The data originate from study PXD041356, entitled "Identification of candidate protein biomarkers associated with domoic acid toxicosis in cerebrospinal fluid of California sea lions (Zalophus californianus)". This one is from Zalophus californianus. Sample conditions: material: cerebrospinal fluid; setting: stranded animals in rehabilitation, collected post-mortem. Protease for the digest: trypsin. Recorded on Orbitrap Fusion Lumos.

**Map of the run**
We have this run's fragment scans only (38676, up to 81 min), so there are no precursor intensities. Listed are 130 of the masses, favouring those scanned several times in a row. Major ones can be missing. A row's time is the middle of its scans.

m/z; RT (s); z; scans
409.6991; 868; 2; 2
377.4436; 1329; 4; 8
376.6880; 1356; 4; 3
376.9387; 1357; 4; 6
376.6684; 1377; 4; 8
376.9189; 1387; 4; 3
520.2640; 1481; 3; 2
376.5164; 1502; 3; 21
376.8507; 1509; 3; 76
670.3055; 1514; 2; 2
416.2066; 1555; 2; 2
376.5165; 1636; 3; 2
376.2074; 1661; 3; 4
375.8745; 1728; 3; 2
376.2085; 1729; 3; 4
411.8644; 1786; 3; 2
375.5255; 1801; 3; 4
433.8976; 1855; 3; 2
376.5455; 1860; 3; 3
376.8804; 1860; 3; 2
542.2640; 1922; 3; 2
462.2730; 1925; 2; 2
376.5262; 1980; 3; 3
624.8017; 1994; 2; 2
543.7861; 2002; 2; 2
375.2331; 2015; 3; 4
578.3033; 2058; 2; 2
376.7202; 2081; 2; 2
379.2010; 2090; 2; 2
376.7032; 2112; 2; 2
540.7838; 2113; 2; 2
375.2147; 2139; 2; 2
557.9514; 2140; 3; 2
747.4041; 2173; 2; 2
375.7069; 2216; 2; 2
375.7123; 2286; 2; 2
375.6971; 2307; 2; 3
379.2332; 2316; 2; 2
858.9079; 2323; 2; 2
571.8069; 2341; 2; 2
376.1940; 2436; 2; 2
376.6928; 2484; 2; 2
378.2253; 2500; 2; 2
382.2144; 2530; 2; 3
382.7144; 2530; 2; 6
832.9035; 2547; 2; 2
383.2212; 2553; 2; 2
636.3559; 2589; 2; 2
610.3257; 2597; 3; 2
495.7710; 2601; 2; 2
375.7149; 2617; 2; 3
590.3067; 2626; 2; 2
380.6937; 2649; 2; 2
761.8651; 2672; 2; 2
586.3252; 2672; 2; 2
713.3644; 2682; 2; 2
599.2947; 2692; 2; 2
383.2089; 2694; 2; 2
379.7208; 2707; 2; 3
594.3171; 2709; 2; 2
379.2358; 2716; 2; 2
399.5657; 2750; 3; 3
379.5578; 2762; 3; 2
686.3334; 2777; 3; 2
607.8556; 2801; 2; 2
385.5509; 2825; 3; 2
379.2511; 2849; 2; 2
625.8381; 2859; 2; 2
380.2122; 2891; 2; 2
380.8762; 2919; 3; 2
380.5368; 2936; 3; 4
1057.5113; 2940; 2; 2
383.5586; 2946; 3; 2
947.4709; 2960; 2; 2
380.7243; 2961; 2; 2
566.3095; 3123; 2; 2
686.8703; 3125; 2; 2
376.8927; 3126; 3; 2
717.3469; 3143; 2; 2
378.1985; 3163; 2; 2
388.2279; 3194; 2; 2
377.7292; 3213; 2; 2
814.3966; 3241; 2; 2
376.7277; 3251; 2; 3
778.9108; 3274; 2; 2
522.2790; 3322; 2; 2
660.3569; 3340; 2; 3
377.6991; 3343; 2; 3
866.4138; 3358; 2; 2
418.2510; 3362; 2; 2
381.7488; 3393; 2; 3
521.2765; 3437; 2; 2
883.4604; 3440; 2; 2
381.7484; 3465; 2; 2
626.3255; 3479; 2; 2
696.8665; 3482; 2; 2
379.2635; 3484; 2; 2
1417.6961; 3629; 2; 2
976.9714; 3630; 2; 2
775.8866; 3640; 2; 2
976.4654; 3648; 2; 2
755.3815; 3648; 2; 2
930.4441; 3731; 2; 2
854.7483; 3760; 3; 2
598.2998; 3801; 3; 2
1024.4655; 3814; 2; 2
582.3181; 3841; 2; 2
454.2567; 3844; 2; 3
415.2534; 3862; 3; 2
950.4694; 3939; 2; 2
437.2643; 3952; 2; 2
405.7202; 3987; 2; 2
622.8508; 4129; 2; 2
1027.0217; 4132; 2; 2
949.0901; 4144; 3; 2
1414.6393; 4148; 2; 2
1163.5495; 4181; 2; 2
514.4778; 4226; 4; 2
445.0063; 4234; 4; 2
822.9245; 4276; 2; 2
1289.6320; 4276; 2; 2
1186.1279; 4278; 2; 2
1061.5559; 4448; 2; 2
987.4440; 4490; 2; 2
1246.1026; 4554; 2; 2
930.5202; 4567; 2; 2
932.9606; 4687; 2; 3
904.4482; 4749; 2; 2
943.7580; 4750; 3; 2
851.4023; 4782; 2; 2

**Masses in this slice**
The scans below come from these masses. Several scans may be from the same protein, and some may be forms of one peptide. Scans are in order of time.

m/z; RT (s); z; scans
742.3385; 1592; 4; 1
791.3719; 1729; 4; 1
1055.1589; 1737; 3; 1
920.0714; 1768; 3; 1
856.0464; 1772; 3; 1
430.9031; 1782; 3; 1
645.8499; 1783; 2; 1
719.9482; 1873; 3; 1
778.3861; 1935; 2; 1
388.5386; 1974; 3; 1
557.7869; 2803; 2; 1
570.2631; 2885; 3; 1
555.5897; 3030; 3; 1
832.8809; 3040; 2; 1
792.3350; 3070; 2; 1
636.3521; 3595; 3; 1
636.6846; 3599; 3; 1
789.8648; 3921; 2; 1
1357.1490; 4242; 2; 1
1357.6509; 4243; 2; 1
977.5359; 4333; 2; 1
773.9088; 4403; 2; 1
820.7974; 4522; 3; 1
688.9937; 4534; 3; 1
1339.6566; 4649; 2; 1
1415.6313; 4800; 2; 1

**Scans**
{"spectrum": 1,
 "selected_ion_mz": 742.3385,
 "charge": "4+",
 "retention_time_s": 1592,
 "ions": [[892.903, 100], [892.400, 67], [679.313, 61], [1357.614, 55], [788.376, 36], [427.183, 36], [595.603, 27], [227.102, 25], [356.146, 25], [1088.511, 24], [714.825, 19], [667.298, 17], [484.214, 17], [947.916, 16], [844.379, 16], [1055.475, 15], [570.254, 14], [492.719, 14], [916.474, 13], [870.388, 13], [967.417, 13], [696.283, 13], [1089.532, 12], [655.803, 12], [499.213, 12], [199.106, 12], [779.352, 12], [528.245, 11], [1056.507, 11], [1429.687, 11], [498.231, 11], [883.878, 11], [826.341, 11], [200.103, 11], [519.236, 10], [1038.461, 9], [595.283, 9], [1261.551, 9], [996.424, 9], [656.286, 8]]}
Interpretation: QGSKDPAEGGGAQPEEAPGDGDKPEETQGK, high, 90%
From: Neutral alpha-glucosidase AB (GANAB, A0A6J2BQB5)
Explained peaks:
199.106 → int(PE-CO)
200.103 → int(AQ)
227.102 → int(PE)
356.146 → int(PEE)
427.183 → b9-NH3²⁺
484.214 → b11-NH3²⁺
492.719 → b11²⁺
498.231 → b5-H2O
499.213 → b5-NH3
519.236 → b12-H2O²⁺
528.245 → b12²⁺
570.254 → int(PGDGDK)
595.283 → b6-H2O
667.298 → b7-NH3
679.313 → y13²⁺
714.825 → y14²⁺
779.352 → y15²⁺
788.376 → y7
870.388 → b9
883.878 → y17-NH3²⁺
892.400 → y17²⁺
892.903 → y17²⁺+i
916.474 → y8
947.916 → y18-NH3²⁺
967.417 → b11-NH3
1038.461 → b12-NH3
1055.475 → b12
1088.511 → y10
1357.614 → y13

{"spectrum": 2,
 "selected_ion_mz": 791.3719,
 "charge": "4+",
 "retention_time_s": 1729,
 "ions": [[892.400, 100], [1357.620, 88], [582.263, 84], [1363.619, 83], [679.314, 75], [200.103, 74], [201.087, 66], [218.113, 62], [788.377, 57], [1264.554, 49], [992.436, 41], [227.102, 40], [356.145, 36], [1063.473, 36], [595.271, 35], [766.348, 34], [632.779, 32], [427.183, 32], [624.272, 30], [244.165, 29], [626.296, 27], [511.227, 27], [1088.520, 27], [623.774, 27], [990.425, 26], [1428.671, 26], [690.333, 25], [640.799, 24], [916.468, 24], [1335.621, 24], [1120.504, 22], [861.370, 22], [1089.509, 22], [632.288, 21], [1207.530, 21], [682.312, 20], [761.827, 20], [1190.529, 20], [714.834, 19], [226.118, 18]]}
Relative to scan 1, the neutral mass is about 196.13 Da heavier. The peaks in common include scan 1's y7, y8, y10, y13, y13²⁺, y14²⁺ and y17²⁺.
Interpretation: VPQGSKDPAEGGGAQPEEAPGDGDKPEETQGK, low, 60%
From: Neutral alpha-glucosidase AB (GANAB, A0A6J2BQB5), if the peptide is right
Explained peaks:
226.118 → int(APG)
356.145 → int(PEE)
427.183 → int(PEEA)
582.263 → b13-NH3²⁺
595.271 → y17³⁺
626.296 → b14²⁺
679.314 → y13²⁺
690.333 → b15²⁺
714.834 → y14²⁺
788.377 → y7
892.400 → y17²⁺
916.468 → y8
1088.520 → y10
1357.620 → y13
1428.671 → y14
Probably mixed in: ASSQHAPSPEAGSGVQA, charge 2, m/z 790.87; its peaks: y2 218.113, b5 511.227, b8 766.348, b10 992.436, b11 1063.473, b12 1120.504, b13 1207.530, b14 1264.554, y14 1335.621, b15 1363.619

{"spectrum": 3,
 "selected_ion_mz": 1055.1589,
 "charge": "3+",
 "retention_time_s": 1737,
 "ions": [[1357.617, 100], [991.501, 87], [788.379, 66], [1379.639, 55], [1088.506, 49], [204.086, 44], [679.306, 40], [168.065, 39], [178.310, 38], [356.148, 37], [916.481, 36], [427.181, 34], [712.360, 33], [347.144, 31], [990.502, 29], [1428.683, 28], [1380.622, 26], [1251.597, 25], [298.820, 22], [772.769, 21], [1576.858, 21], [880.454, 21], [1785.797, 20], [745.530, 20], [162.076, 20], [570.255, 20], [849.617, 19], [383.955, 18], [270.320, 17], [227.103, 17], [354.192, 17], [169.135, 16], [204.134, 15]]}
Interpretation: VPQGSKDPAEGGGAQPEEAPGDGDKPEETQGK picked at isotope +1, high, 90%
From: Neutral alpha-glucosidase AB (GANAB, A0A6J2BQB5)
Explained peaks:
169.135 → a2
204.134 → y2
227.103 → int(PE)
427.181 → int(PEEA)
570.255 → int(PGDGDK)
679.306 → y13²⁺
712.360 → b7
788.379 → y7
880.454 → b9
916.481 → y8
991.501 → b10-H2O
1088.506 → y10
1251.597 → b14
1357.617 → y13
1379.639 → b15
1428.683 → y14

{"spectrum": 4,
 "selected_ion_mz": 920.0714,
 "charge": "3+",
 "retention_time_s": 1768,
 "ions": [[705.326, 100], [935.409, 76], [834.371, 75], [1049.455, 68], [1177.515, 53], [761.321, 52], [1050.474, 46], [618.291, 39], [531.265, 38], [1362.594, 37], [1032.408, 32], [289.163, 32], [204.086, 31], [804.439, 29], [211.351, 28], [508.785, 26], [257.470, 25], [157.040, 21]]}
Interpretation: QSSYGQQPYNNQGQQNTESSGGQGGR picked at isotope +1, high, 90%
From: TATA-binding protein-associated factor 2N isoform X1 (TAF15, A0A6J2FPE1)
Explained peaks:
289.163 → y3
531.265 → y6
618.291 → y7
705.326 → y8
761.321 → b7-H2O
834.371 → y9
935.409 → y10
1049.455 → y11
1177.515 → y12
1362.594 → y14

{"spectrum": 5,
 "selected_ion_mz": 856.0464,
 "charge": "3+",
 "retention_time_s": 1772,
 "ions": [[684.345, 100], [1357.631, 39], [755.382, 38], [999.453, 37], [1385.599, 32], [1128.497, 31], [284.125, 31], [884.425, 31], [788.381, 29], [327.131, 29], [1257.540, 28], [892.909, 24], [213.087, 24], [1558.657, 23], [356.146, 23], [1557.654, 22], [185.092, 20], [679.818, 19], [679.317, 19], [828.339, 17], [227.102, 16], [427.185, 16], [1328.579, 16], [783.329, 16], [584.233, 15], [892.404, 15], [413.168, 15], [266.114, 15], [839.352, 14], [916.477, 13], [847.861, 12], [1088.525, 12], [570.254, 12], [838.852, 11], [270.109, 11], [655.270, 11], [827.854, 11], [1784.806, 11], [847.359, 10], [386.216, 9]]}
Relative to scan 1, the neutral mass is about 400.21 Da lighter. Recurring here: scan 1's y7, y8, y10, y13, y13²⁺ and y17²⁺. Moved by the same mass: scan 1's b12 to 655.270 (b8 here).
Interpretation: DPAEGGGAQPEEAPGDGDKPEETQGK, high, 90%
From: Neutral alpha-glucosidase AB (GANAB, A0A6J2BQB5)
Explained peaks:
185.092 → a2
213.087 → b2
266.114 → b3-H2O
270.109 → int(PGD)
284.125 → b3
327.131 → int(PGDG)
356.146 → int(PEE)
413.168 → b4
427.185 → int(PEEA)
570.254 → int(PGDGDK)
584.233 → b7
655.270 → b8
679.317 → y13²⁺
679.818 → y13²⁺+i
783.329 → b9
788.381 → y7
892.404 → y17²⁺
892.909 → y17²⁺+i
916.477 → y8
1088.525 → y10
1357.631 → y13

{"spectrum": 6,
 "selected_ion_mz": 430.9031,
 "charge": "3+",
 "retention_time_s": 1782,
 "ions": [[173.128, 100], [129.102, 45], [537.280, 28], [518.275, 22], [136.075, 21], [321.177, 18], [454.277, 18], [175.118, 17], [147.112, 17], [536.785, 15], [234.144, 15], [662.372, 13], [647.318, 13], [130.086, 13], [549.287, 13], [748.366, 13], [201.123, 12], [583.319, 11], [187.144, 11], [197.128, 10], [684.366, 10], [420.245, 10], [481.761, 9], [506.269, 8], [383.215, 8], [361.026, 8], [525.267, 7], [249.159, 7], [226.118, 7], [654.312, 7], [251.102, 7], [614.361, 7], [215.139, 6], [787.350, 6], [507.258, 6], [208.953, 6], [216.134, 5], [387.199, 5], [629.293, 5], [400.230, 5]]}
Interpretation: SLQGDKLEVSSK, very high, 99%
From: Transforming growth factor-beta-induced protein ig-h3 (TGFBI, A0A6J2E277)
Explained peaks:
129.102 → y1-H2O
130.086 → y1-NH3
147.112 → y1
173.128 → a2
201.123 → b2
216.134 → y2-H2O
234.144 → y2
321.177 → y3
420.245 → y4
481.761 → y9²⁺
536.785 → y10-H2O²⁺
537.280 → y10-NH3²⁺
549.287 → y5
662.372 → y6

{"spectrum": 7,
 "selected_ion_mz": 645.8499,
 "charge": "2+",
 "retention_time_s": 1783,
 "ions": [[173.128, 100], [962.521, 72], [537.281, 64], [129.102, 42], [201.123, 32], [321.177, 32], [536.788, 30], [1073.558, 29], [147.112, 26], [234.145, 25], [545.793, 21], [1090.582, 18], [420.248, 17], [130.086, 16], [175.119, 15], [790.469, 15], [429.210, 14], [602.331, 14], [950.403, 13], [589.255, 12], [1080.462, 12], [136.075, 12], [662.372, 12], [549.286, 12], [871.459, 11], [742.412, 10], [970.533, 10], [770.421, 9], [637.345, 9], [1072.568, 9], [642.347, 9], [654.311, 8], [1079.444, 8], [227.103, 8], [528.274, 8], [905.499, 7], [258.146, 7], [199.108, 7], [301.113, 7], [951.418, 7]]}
Same neutral mass as scan 6, at another charge and at about the same time. The peaks in common include that scan's b2, y1, y2, y3, y4, y5 and y6.
Interpretation: SLQGDKLEVSSK, very high, 99%
From: Transforming growth factor-beta-induced protein ig-h3 (TGFBI, A0A6J2E277)
Explained peaks:
129.102 → y1-H2O
130.086 → y1-NH3
147.112 → y1
173.128 → a2
201.123 → b2
234.145 → y2
301.113 → int(QGD)
321.177 → y3
420.248 → y4
429.210 → int(QGDK)
536.788 → y10-H2O²⁺
537.281 → y10-NH3²⁺
545.793 → y10²⁺
549.286 → y5
602.331 → y11²⁺
637.345 → prec-NH3²⁺
662.372 → y6
742.412 → b7
790.469 → y7
871.459 → b8
905.499 → y8
962.521 → y9
970.533 → b9
1072.568 → y10-H2O
1073.558 → y10-NH3
1090.582 → y10

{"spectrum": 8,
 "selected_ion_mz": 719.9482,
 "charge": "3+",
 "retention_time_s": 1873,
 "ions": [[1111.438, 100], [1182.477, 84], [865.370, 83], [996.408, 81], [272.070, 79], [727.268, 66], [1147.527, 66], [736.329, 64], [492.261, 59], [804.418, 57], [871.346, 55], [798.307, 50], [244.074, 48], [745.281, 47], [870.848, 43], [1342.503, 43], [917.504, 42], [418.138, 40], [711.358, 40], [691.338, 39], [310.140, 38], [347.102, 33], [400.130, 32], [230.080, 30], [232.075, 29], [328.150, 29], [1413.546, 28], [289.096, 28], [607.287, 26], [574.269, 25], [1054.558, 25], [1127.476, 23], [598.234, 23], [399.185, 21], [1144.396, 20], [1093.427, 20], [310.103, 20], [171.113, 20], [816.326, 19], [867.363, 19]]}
Interpretation: QC[Carbamidomethyl]EPTEAC[Carbamidomethyl]ADMEEDC[Carbamidomethyl]GKK, very high, 99%
From: Complement component C9 (C9, A0A6J2E5S3)
Explained peaks:
232.075 → int(AC[Carbamidomethyl])
272.070 → b2-NH3
289.096 → b2
310.140 → int(EPT-H2O)
328.150 → int(EPT)
347.102 → int(C[Carbamidomethyl]AD)
399.185 → int(PTEA)
400.130 → b3-H2O
418.138 → b3
492.261 → y4
598.234 → b5-H2O
607.287 → y5
727.268 → b6-H2O
736.329 → y6
745.281 → b6
798.307 → b7-H2O
816.326 → b7
865.370 → y7
870.848 → y15²⁺
871.346 → y15²⁺+i
996.408 → y8
1093.427 → y9-H2O
1111.438 → y9
1144.396 → b10-H2O
1182.477 → y10
1342.503 → y11
1413.546 → y12
Probably mixed in: EQQHLLASAETGR, charge 2, m/z 720.37; its peaks: y7 691.338, y8 804.418, y9 917.504, y10 1054.558

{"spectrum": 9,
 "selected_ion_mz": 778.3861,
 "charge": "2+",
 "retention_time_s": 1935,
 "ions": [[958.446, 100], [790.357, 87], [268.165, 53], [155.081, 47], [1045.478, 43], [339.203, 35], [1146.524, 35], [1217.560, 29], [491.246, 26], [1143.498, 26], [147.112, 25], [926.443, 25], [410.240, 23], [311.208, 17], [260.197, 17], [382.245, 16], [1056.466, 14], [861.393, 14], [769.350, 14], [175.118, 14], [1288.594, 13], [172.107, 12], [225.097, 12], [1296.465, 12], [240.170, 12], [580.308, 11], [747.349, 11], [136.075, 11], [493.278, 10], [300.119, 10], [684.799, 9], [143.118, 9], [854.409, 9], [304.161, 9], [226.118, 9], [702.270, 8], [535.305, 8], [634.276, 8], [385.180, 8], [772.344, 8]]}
Interpretation: PGLAATSPAPSDSQEK, very high, 99%
From: Cytochrome c oxidase copper chaperone (LOC113909207, A0A6P9FD09)
Explained peaks:
147.112 → y1
155.081 → b2
240.170 → a3
268.165 → b3
300.119 → int(PSD)
311.208 → a4
339.203 → b4
382.245 → a5
410.240 → b5
491.246 → y4
493.278 → b6-H2O
580.308 → b7-H2O
772.344 → y7-H2O
790.357 → y7
861.393 → y8
958.446 → y9
1045.478 → y10
1146.524 → y11
1217.560 → y12
1288.594 → y13

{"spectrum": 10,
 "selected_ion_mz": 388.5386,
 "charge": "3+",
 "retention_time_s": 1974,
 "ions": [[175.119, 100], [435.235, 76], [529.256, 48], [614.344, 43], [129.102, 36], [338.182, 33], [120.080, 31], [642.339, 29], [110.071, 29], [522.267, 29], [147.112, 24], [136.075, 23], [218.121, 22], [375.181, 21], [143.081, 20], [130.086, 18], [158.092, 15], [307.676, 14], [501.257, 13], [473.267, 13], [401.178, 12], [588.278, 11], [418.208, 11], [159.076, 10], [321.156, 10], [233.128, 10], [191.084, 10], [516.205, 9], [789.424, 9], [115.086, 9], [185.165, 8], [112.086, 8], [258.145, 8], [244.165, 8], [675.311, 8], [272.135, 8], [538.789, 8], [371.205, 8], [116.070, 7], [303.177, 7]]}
Interpretation: SMRPGLSPYR, very high, 99%
From: Neutral alpha-glucosidase AB (GANAB, A0A6J2BQB5)
Explained peaks:
112.086 → R-NH3 immonium
136.075 → Y immonium
158.092 → y1-NH3
175.119 → y1
191.084 → a2
218.121 → y3²⁺
258.145 → int(GLS)
321.156 → y2-NH3
338.182 → y2
375.181 → b3
418.208 → y3-NH3
435.235 → y3
473.267 → y8²⁺
501.257 → a5
522.267 → y4
529.256 → b5
538.789 → y9²⁺
614.344 → a6
642.339 → b6
789.424 → y7

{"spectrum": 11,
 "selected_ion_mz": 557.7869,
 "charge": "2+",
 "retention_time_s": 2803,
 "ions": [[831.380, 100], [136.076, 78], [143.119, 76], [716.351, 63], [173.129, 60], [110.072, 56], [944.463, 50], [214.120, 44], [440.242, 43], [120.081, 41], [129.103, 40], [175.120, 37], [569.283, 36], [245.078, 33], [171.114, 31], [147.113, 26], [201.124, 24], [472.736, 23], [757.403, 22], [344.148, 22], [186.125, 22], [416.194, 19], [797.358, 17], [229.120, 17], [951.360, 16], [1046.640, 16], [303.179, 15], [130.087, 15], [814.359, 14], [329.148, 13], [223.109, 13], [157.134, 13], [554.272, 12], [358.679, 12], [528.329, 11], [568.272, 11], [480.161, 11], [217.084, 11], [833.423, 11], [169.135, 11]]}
Interpretation: GLLDFEHQR, very high, 99%
From: Neutral alpha-glucosidase AB (GANAB, A0A6J2BQB5)
Explained peaks:
110.072 → H immonium
120.081 → F immonium
143.119 → a2
171.114 → b2
175.120 → y1
201.124 → int(LD-CO)
229.120 → int(LD)
303.179 → y2
358.679 → y5²⁺
416.194 → y6²⁺
440.242 → y3
472.736 → y7²⁺
569.283 → y4
716.351 → y5
814.359 → y6-NH3
831.380 → y6
944.463 → y7

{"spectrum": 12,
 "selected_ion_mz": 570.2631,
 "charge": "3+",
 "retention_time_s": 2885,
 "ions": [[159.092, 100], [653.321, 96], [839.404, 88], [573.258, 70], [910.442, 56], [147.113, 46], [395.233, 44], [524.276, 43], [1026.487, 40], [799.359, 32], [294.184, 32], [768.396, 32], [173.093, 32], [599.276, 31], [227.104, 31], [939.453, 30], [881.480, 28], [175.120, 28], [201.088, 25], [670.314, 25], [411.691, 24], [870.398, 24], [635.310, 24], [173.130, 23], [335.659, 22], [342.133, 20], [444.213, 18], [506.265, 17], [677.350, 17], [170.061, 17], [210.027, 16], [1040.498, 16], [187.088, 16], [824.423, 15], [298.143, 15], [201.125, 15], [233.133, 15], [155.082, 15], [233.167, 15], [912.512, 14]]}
Interpretation: AEKDEPEAWEETFK, very high, 99%
From: Neutral alpha-glucosidase AB (GANAB, A0A6J2BQB5)
Explained peaks:
147.113 → y1
159.092 → W immonium
173.093 → a2
201.088 → b2
227.104 → int(EP)
294.184 → y2
298.143 → int(PEA)
335.659 → b6²⁺
342.133 → int(DEP)
395.233 → y3
411.691 → y6-NH3²⁺
444.213 → b4
506.265 → y4-H2O
524.276 → y4
573.258 → b5
635.310 → y5-H2O
653.321 → y5
670.314 → b6
799.359 → b7
839.404 → y6
870.398 → b8
910.442 → y7

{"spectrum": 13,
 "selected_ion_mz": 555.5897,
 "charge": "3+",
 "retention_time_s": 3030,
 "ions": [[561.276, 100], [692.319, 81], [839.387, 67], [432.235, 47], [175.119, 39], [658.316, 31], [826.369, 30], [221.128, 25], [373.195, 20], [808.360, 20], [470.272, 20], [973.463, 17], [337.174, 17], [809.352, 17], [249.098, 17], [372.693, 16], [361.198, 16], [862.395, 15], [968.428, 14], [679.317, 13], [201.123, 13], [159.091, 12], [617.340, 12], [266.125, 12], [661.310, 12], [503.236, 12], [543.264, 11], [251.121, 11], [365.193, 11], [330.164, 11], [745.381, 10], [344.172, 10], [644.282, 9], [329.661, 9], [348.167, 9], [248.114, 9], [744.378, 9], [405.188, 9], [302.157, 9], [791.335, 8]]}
Interpretation: QHVGSSTEFMEAWR, very high, 99%
From: Calretinin (CALB2, A0A6J2F591)
Explained peaks:
159.091 → W immonium
175.119 → y1
248.114 → b2-H2O
249.098 → b2-NH3
266.125 → b2
344.172 → y2-NH3
348.167 → b3-NH3
361.198 → y2
365.193 → b3
405.188 → b4-NH3
432.235 → y3
543.264 → y4-H2O
561.276 → y4
679.317 → b7-H2O
692.319 → y5
808.360 → b8-H2O
826.369 → b8
839.387 → y6
968.428 → y7

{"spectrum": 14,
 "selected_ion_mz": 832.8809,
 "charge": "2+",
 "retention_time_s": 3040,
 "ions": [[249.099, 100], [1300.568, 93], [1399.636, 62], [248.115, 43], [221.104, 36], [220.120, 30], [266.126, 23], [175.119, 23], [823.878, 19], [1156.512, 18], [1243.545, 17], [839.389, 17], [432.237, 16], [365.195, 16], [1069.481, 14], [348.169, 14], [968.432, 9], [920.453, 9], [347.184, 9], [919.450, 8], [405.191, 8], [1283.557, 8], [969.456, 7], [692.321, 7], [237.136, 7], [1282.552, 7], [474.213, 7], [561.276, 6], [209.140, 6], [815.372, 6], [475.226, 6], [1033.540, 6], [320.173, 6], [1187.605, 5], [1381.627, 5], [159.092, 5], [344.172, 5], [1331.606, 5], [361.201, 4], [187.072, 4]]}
Same neutral mass as scan 13, at another charge and at about the same time. The peaks in common include scan 13's b3, y1, y2, y3, y4, y5, y6 and y7.
Interpretation: QHVGSSTEFMEAWR, very high, 99%
From: Calretinin (CALB2, A0A6J2F591)
Explained peaks:
159.092 → W immonium
175.119 → y1
209.140 → int(HV-CO)
237.136 → int(HV)
248.115 → b2-H2O
249.099 → b2-NH3
266.126 → b2
344.172 → y2-NH3
347.184 → b3-H2O
348.169 → b3-NH3
361.201 → y2
365.195 → b3
405.191 → b4-NH3
432.237 → y3
561.276 → y4
692.321 → y5
823.878 → prec-H2O²⁺
839.389 → y6
968.432 → y7
1069.481 → y8
1156.512 → y9
1243.545 → y10
1282.552 → y11-H2O
1283.557 → y11-H2O+i
1300.568 → y11
1381.627 → y12-H2O
1399.636 → y12

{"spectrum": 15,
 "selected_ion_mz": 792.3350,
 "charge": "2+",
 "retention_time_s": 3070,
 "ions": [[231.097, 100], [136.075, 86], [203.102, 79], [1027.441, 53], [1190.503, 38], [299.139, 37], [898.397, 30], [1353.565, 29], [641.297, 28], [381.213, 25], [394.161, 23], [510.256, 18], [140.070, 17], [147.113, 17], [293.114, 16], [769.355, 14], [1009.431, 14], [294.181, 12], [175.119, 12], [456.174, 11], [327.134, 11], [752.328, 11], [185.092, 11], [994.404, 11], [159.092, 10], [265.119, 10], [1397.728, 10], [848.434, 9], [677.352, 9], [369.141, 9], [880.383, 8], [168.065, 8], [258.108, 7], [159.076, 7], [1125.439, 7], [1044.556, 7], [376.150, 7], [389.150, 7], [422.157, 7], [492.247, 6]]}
Interpretation: TEYYEEQMESFK, very high, 99%
From: Complement component C9 (C9, A0A6J2E5S3)
Explained peaks:
136.075 → Y immonium
147.113 → y1
203.102 → a2
231.097 → b2
258.108 → int(EQ)
265.119 → int(EY-CO)
293.114 → int(EY)
294.181 → y2
299.139 → int(YY-CO)
327.134 → int(YY)
376.150 → b3-H2O
381.213 → y3
389.150 → int(EQM)
394.161 → b3
422.157 → int(YEE)
456.174 → int(EYY)
492.247 → y4-H2O
510.256 → y4
641.297 → y5
752.328 → y6-NH3
769.355 → y6
880.383 → y7-H2O
898.397 → y7
1009.431 → y8-H2O
1027.441 → y8
1190.503 → y9
1353.565 → y10

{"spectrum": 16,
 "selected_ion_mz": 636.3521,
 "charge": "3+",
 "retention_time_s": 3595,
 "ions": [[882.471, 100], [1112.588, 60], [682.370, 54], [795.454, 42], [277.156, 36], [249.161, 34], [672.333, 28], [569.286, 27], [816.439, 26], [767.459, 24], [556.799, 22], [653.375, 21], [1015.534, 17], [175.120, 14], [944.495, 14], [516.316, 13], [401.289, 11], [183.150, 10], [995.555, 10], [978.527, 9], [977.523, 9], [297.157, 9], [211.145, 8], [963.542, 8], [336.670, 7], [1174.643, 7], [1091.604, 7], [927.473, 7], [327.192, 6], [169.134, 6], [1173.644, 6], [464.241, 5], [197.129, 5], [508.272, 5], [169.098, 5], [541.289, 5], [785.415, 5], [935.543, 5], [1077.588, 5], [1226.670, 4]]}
Interpretation: REPWLLPAQYHDIIR, very high, 99%
From: Neutral alpha-glucosidase AB (GANAB, A0A6J2BQB5)
Explained peaks:
169.098 → int(PA)
175.120 → y1
183.150 → int(LP-CO)
211.145 → int(LP)
297.157 → int(PAQ)
327.192 → y5²⁺
401.289 → y3
464.241 → y7-NH3²⁺
508.272 → y8²⁺
516.316 → y4
541.289 → a4
556.799 → y9²⁺
569.286 → b4
653.375 → y5
682.370 → b5
767.459 → a6
795.454 → b6
816.439 → y6
927.473 → y7-NH3
944.495 → y7
963.542 → b8
1015.534 → y8
1091.604 → b9
1112.588 → y9

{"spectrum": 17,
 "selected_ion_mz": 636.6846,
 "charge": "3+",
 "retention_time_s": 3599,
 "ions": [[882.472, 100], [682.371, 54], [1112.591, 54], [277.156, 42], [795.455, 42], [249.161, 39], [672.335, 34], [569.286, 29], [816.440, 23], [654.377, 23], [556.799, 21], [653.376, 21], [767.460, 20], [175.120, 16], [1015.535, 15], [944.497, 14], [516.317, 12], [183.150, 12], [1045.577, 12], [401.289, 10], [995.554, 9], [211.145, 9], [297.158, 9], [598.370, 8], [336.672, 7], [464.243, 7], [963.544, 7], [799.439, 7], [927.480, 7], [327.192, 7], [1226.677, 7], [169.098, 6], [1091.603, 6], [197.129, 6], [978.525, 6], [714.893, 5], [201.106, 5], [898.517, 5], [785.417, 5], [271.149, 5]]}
Interpretation: REPWLLPAQYHDIIR picked at isotope +1, very high, 99%
From: Neutral alpha-glucosidase AB (GANAB, A0A6J2BQB5)
Explained peaks:
169.098 → int(PA)
175.120 → y1
183.150 → int(LP-CO)
211.145 → int(LP)
297.158 → int(PAQ)
327.192 → y5²⁺
401.289 → y3
464.243 → y7-NH3²⁺
516.317 → y4
556.799 → y9²⁺
569.286 → b4
653.376 → y5
654.377 → a5
682.371 → b5
767.460 → a6
795.455 → b6
816.440 → y6
927.480 → y7-NH3
944.497 → y7
963.544 → b8
1015.535 → y8
1091.603 → b9
1112.591 → y9

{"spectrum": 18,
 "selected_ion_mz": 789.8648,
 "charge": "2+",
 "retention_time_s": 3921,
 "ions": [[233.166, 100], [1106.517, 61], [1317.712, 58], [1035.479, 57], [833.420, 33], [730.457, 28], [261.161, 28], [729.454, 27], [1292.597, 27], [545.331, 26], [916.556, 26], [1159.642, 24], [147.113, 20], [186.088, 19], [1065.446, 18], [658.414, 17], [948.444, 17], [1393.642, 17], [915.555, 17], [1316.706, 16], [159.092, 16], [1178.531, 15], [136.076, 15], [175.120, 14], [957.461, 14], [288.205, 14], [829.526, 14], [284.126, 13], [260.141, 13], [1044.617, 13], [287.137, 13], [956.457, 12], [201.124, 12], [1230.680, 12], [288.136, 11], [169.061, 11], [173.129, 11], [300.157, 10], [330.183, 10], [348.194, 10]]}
Interpretation: GQTWASDWTEELR, very high, 99%
From: 2-hydroxyacyl-CoA lyase 2 (ILVBL, A0A6J2C9N2)
Explained peaks:
159.092 → W immonium
169.061 → b2-NH3
175.120 → y1
186.088 → b2
287.137 → b3
288.205 → y2
833.420 → y6
948.444 → y7
1035.479 → y8
1106.517 → y9
1292.597 → y10
1393.642 → y11
Probably mixed in: FISADQSVALGELVK, charge 2, m/z 788.93; its peaks: y1 147.113, b2 261.161, b3 348.194, y5 545.331, y6 658.414, y7 729.454, y9 915.555, y13 1316.706

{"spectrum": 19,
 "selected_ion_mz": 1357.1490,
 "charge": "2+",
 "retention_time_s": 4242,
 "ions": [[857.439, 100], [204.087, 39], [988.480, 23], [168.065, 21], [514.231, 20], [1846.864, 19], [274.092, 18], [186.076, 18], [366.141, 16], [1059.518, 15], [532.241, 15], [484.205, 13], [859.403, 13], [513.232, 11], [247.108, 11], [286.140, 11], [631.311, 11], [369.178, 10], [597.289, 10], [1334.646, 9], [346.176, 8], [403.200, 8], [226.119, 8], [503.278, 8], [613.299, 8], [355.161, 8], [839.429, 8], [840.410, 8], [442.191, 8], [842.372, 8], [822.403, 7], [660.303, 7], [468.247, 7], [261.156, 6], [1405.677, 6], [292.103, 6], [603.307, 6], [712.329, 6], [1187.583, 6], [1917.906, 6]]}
Interpretation: EGVYTVFAPTNEAFQAMPQEELNK, high, 90%
From: Transforming growth factor-beta-induced protein ig-h3 (TGFBI, A0A6J2E277)
Explained peaks:
226.119 → int(PQ)
261.156 → y2
286.140 → b3
355.161 → int(PQE)
442.191 → int(PTNE)
484.205 → int(PQEE)
503.278 → y4
513.232 → int(PTNEA)
532.241 → b5-H2O
597.289 → int(PQEEL)
631.311 → b6-H2O
660.303 → int(PTNEAF)
839.429 → y7-H2O
840.410 → y7-NH3
857.439 → y7
988.480 → y8
1059.518 → y9
1187.583 → y10
1334.646 → y11
1405.677 → y12
1846.864 → y16
1917.906 → y17

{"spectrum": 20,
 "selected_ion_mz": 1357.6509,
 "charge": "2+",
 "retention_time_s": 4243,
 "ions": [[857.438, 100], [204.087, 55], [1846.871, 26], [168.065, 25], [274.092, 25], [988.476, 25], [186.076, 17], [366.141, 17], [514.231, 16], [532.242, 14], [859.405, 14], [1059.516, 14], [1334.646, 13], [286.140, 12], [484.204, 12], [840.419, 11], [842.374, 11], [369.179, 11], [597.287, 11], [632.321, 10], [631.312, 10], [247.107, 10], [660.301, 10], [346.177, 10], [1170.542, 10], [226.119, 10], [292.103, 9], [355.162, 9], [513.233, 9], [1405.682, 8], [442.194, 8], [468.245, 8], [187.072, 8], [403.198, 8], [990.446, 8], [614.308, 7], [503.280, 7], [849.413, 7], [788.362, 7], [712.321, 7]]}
Interpretation: EGVYTVFAPTNEAFQAMPQEELNK picked at isotope +1, high, 90%
From: Transforming growth factor-beta-induced protein ig-h3 (TGFBI, A0A6J2E277)
Explained peaks:
187.072 → b2
226.119 → int(PQ)
286.140 → b3
355.162 → int(PQE)
442.194 → int(PTNE)
484.204 → int(PQEE)
503.280 → y4
513.233 → int(PTNEA)
532.242 → b5-H2O
597.287 → int(PQEEL)
631.312 → b6-H2O
632.321 → y5
660.301 → int(PTNEAF)
840.419 → y7-NH3
849.413 → b8-H2O
857.438 → y7
988.476 → y8
1059.516 → y9
1170.542 → y10-NH3
1334.646 → y11
1405.682 → y12
1846.871 → y16

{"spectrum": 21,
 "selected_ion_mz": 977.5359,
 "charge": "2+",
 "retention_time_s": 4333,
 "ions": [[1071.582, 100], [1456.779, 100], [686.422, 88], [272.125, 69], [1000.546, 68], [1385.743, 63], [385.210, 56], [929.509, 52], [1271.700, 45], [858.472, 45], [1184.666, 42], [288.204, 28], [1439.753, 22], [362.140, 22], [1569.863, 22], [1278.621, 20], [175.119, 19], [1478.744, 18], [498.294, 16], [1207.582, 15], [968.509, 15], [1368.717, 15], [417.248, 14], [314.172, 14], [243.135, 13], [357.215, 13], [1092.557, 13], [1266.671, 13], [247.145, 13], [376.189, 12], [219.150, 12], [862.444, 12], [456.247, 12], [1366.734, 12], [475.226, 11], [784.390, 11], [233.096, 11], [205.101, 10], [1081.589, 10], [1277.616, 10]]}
Interpretation: AAELIANSLAAAGDGLVELR, very high, 99%
From: Prohibitin (PHB, A0A6J2AWG4)
Explained peaks:
175.119 → y1
243.135 → int(EL)
272.125 → b3
288.204 → y2
314.172 → int(AEL)
357.215 → a4
385.210 → b4
417.248 → y3
498.294 → b5
686.422 → y6
858.472 → y8
929.509 → y9
1000.546 → y10
1071.582 → y11
1184.666 → y12
1271.700 → y13
1368.717 → y14-NH3
1385.743 → y14
1439.753 → y15-NH3
1456.779 → y15
1569.863 → y16

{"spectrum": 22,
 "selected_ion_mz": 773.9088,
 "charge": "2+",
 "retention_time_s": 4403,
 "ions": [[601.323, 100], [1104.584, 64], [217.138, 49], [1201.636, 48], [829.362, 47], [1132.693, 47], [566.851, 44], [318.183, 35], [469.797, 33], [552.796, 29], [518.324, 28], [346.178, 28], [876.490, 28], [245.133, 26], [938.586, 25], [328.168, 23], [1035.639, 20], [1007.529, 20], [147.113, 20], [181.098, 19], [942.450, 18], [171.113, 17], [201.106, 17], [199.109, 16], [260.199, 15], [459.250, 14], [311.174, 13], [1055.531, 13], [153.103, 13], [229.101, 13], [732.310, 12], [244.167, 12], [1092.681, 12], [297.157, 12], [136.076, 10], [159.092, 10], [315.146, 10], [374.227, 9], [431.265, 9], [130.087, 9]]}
Interpretation: MLTPPMGTVMDILK, very high, 99%
From: Transforming growth factor-beta-induced protein ig-h3 (TGFBI, A0A6J2E277)
Explained peaks:
130.087 → y1-NH3
147.113 → y1
171.113 → int(TP-CO)
181.098 → int(TP-H2O)
199.109 → int(TP)
201.106 → int(PM-CO)
217.138 → a2
229.101 → int(PM)
245.133 → b2
260.199 → y2
318.183 → a3
328.168 → b3-H2O
346.178 → b3
552.796 → y10²⁺
601.323 → y11²⁺
876.490 → y8
1007.529 → y9
1104.584 → y10
1201.636 → y11

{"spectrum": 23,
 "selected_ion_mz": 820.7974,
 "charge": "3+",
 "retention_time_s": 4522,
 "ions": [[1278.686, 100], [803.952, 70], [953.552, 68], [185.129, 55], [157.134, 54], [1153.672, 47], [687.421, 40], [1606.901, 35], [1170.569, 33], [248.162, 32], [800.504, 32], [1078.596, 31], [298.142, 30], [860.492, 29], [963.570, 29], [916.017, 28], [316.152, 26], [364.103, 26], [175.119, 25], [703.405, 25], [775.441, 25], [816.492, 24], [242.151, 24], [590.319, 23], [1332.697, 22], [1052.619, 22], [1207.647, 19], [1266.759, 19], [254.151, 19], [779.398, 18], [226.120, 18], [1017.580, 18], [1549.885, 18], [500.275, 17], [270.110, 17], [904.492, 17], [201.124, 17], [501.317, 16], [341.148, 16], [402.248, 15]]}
Interpretation: ALLDSLQIGPDALTVHLINEVTK, very high, 99%
From: Neutral alpha-glucosidase AB (GANAB, A0A6J2BQB5)
Explained peaks:
157.134 → a2
185.129 → b2
201.124 → int(SL)
242.151 → int(LQ)
248.162 → y2
270.110 → int(GPD)
298.142 → int(LDS-H2O)
316.152 → int(LDS)
341.148 → int(GPDA)
500.275 → b5
590.319 → y5
703.405 → y6
775.441 → y14²⁺
803.952 → y15²⁺
816.492 → y7
860.492 → y16²⁺
916.017 → y17-NH3²⁺
953.552 → y8
1052.619 → y9
1153.672 → y10
1266.759 → y11
1549.885 → y14
1606.901 → y15

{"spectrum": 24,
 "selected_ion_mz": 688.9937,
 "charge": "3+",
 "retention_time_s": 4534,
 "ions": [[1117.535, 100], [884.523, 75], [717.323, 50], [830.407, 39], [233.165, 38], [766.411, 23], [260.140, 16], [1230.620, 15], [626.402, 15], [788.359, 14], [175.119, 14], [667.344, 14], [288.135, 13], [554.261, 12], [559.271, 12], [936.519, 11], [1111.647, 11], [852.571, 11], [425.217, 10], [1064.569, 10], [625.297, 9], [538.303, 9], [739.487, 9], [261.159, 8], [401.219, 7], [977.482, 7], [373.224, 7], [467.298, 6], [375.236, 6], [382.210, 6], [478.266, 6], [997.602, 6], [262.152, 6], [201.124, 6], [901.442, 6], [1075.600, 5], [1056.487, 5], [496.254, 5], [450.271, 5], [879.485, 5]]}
Interpretation: QNLESAIEDYLYEYSAR picked at isotope +1, high, 90%
From: Complement component C9 (C9, A0A6J2E5S3)
Explained peaks:
175.119 → y1
496.254 → y4
554.261 → b5-H2O
625.297 → y5
788.359 → y6
901.442 → y7

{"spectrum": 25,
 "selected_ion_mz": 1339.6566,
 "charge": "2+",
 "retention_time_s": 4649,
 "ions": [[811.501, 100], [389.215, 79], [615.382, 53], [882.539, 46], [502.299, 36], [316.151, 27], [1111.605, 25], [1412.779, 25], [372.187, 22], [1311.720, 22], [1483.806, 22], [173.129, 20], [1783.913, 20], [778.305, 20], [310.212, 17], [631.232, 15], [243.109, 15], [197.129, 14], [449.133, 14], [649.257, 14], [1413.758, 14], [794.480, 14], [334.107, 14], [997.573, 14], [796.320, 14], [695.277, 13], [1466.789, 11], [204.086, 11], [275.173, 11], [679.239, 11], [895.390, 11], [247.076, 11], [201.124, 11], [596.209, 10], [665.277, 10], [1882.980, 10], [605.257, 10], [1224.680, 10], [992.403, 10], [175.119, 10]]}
Interpretation: TVDMSDFVNWATSLNDAPVLINQK, high, 90%
From: Complement component C9 (C9, A0A6J2E5S3)
Explained peaks:
173.129 → a2
197.129 → int(PV)
201.124 → b2
243.109 → int(NQ)
247.076 → int(DM)
275.173 → y2
310.212 → int(PVL)
316.151 → b3
334.107 → int(DMS)
372.187 → y3-NH3
389.215 → y3
449.133 → int(DMSD)
502.299 → y4
615.382 → y5
631.232 → b6-H2O
649.257 → b6
778.305 → b7-H2O
794.480 → y7-NH3
796.320 → b7
811.501 → y7
882.539 → y8
895.390 → b8
992.403 → b9-NH3
997.573 → y9
1111.605 → y10
1224.680 → y11
1311.720 → y12
1412.779 → y13
1466.789 → y14-NH3
1483.806 → y14
1783.913 → y16
1882.980 → y17

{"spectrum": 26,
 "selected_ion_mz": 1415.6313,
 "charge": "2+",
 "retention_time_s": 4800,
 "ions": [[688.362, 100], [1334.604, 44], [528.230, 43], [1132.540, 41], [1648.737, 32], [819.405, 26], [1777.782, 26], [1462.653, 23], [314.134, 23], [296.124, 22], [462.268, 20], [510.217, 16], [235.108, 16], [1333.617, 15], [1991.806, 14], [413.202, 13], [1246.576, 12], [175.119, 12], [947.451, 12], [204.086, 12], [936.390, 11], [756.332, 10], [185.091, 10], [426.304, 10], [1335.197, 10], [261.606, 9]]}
Interpretation: no peptide assigned

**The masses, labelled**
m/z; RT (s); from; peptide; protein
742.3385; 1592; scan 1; QGSKDPAEGGGAQPEEAPGDGDKPEETQGK; GANAB
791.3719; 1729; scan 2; VPQGSKDPAEGGGAQPEEAPGDGDKPEETQGK (uncertain); GANAB, if the peptide is right
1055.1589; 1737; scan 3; VPQGSKDPAEGGGAQPEEAPGDGDKPEETQGK picked at isotope +1; GANAB
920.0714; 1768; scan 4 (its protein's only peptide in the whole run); QSSYGQQPYNNQGQQNTESSGGQGGR picked at isotope +1; TAF15 (rests on one peptide)
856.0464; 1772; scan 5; DPAEGGGAQPEEAPGDGDKPEETQGK; GANAB
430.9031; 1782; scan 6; SLQGDKLEVSSK; TGFBI
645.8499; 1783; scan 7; SLQGDKLEVSSK; TGFBI
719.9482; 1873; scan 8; QC[Carbamidomethyl]EPTEAC[Carbamidomethyl]ADMEEDC[Carbamidomethyl]GKK; Complement component C9 (A0A6J2E5S3)
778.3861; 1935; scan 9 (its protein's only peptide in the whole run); PGLAATSPAPSDSQEK; Cytochrome c oxidase copper chaperone (A0A6P9FD09) (rests on one peptide)
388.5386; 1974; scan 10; SMRPGLSPYR; GANAB
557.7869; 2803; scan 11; GLLDFEHQR; GANAB
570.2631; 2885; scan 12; AEKDEPEAWEETFK; GANAB
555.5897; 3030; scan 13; QHVGSSTEFMEAWR; CALB2
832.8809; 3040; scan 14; QHVGSSTEFMEAWR; CALB2
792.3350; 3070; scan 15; TEYYEEQMESFK; Complement component C9 (A0A6J2E5S3)
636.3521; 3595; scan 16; REPWLLPAQYHDIIR; GANAB
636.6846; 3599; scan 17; REPWLLPAQYHDIIR picked at isotope +1; GANAB
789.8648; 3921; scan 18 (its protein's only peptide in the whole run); GQTWASDWTEELR; ILVBL (rests on one peptide)
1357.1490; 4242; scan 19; EGVYTVFAPTNEAFQAMPQEELNK; TGFBI
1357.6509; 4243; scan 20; EGVYTVFAPTNEAFQAMPQEELNK picked at isotope +1; TGFBI
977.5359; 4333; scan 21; AAELIANSLAAAGDGLVELR; PHB
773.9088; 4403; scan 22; MLTPPMGTVMDILK; TGFBI
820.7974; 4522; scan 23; ALLDSLQIGPDALTVHLINEVTK; GANAB
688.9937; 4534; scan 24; QNLESAIEDYLYEYSAR picked at isotope +1; Complement component C9 (A0A6J2E5S3)
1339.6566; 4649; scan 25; TVDMSDFVNWATSLNDAPVLINQK; Complement component C9 (A0A6J2E5S3)
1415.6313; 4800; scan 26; not assigned; -

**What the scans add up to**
- Scans 1, 3, 5, 10, 11, 12, 16, 17 and 23: 8 peptides of Neutral alpha-glucosidase AB (GANAB, A0A6J2BQB5). These scans cover residues 570-602, 692-700, 704-749 and 1202-1216 of its 1462 residues. Scan 2 may belong here too.
- Scans 6, 7, 19, 20 and 22: 3 peptides of Transforming growth factor-beta-induced protein ig-h3 (TGFBI, A0A6J2E277). These scans cover residues 497-510, 534-557 and 591-602 of its 683 residues.
- Scans 8, 15, 24 and 25: 4 peptides of Complement component C9 (C9, A0A6J2E5S3). These scans cover residues 103-120, 230-241, 461-484 and 504-520 of its 558 residues.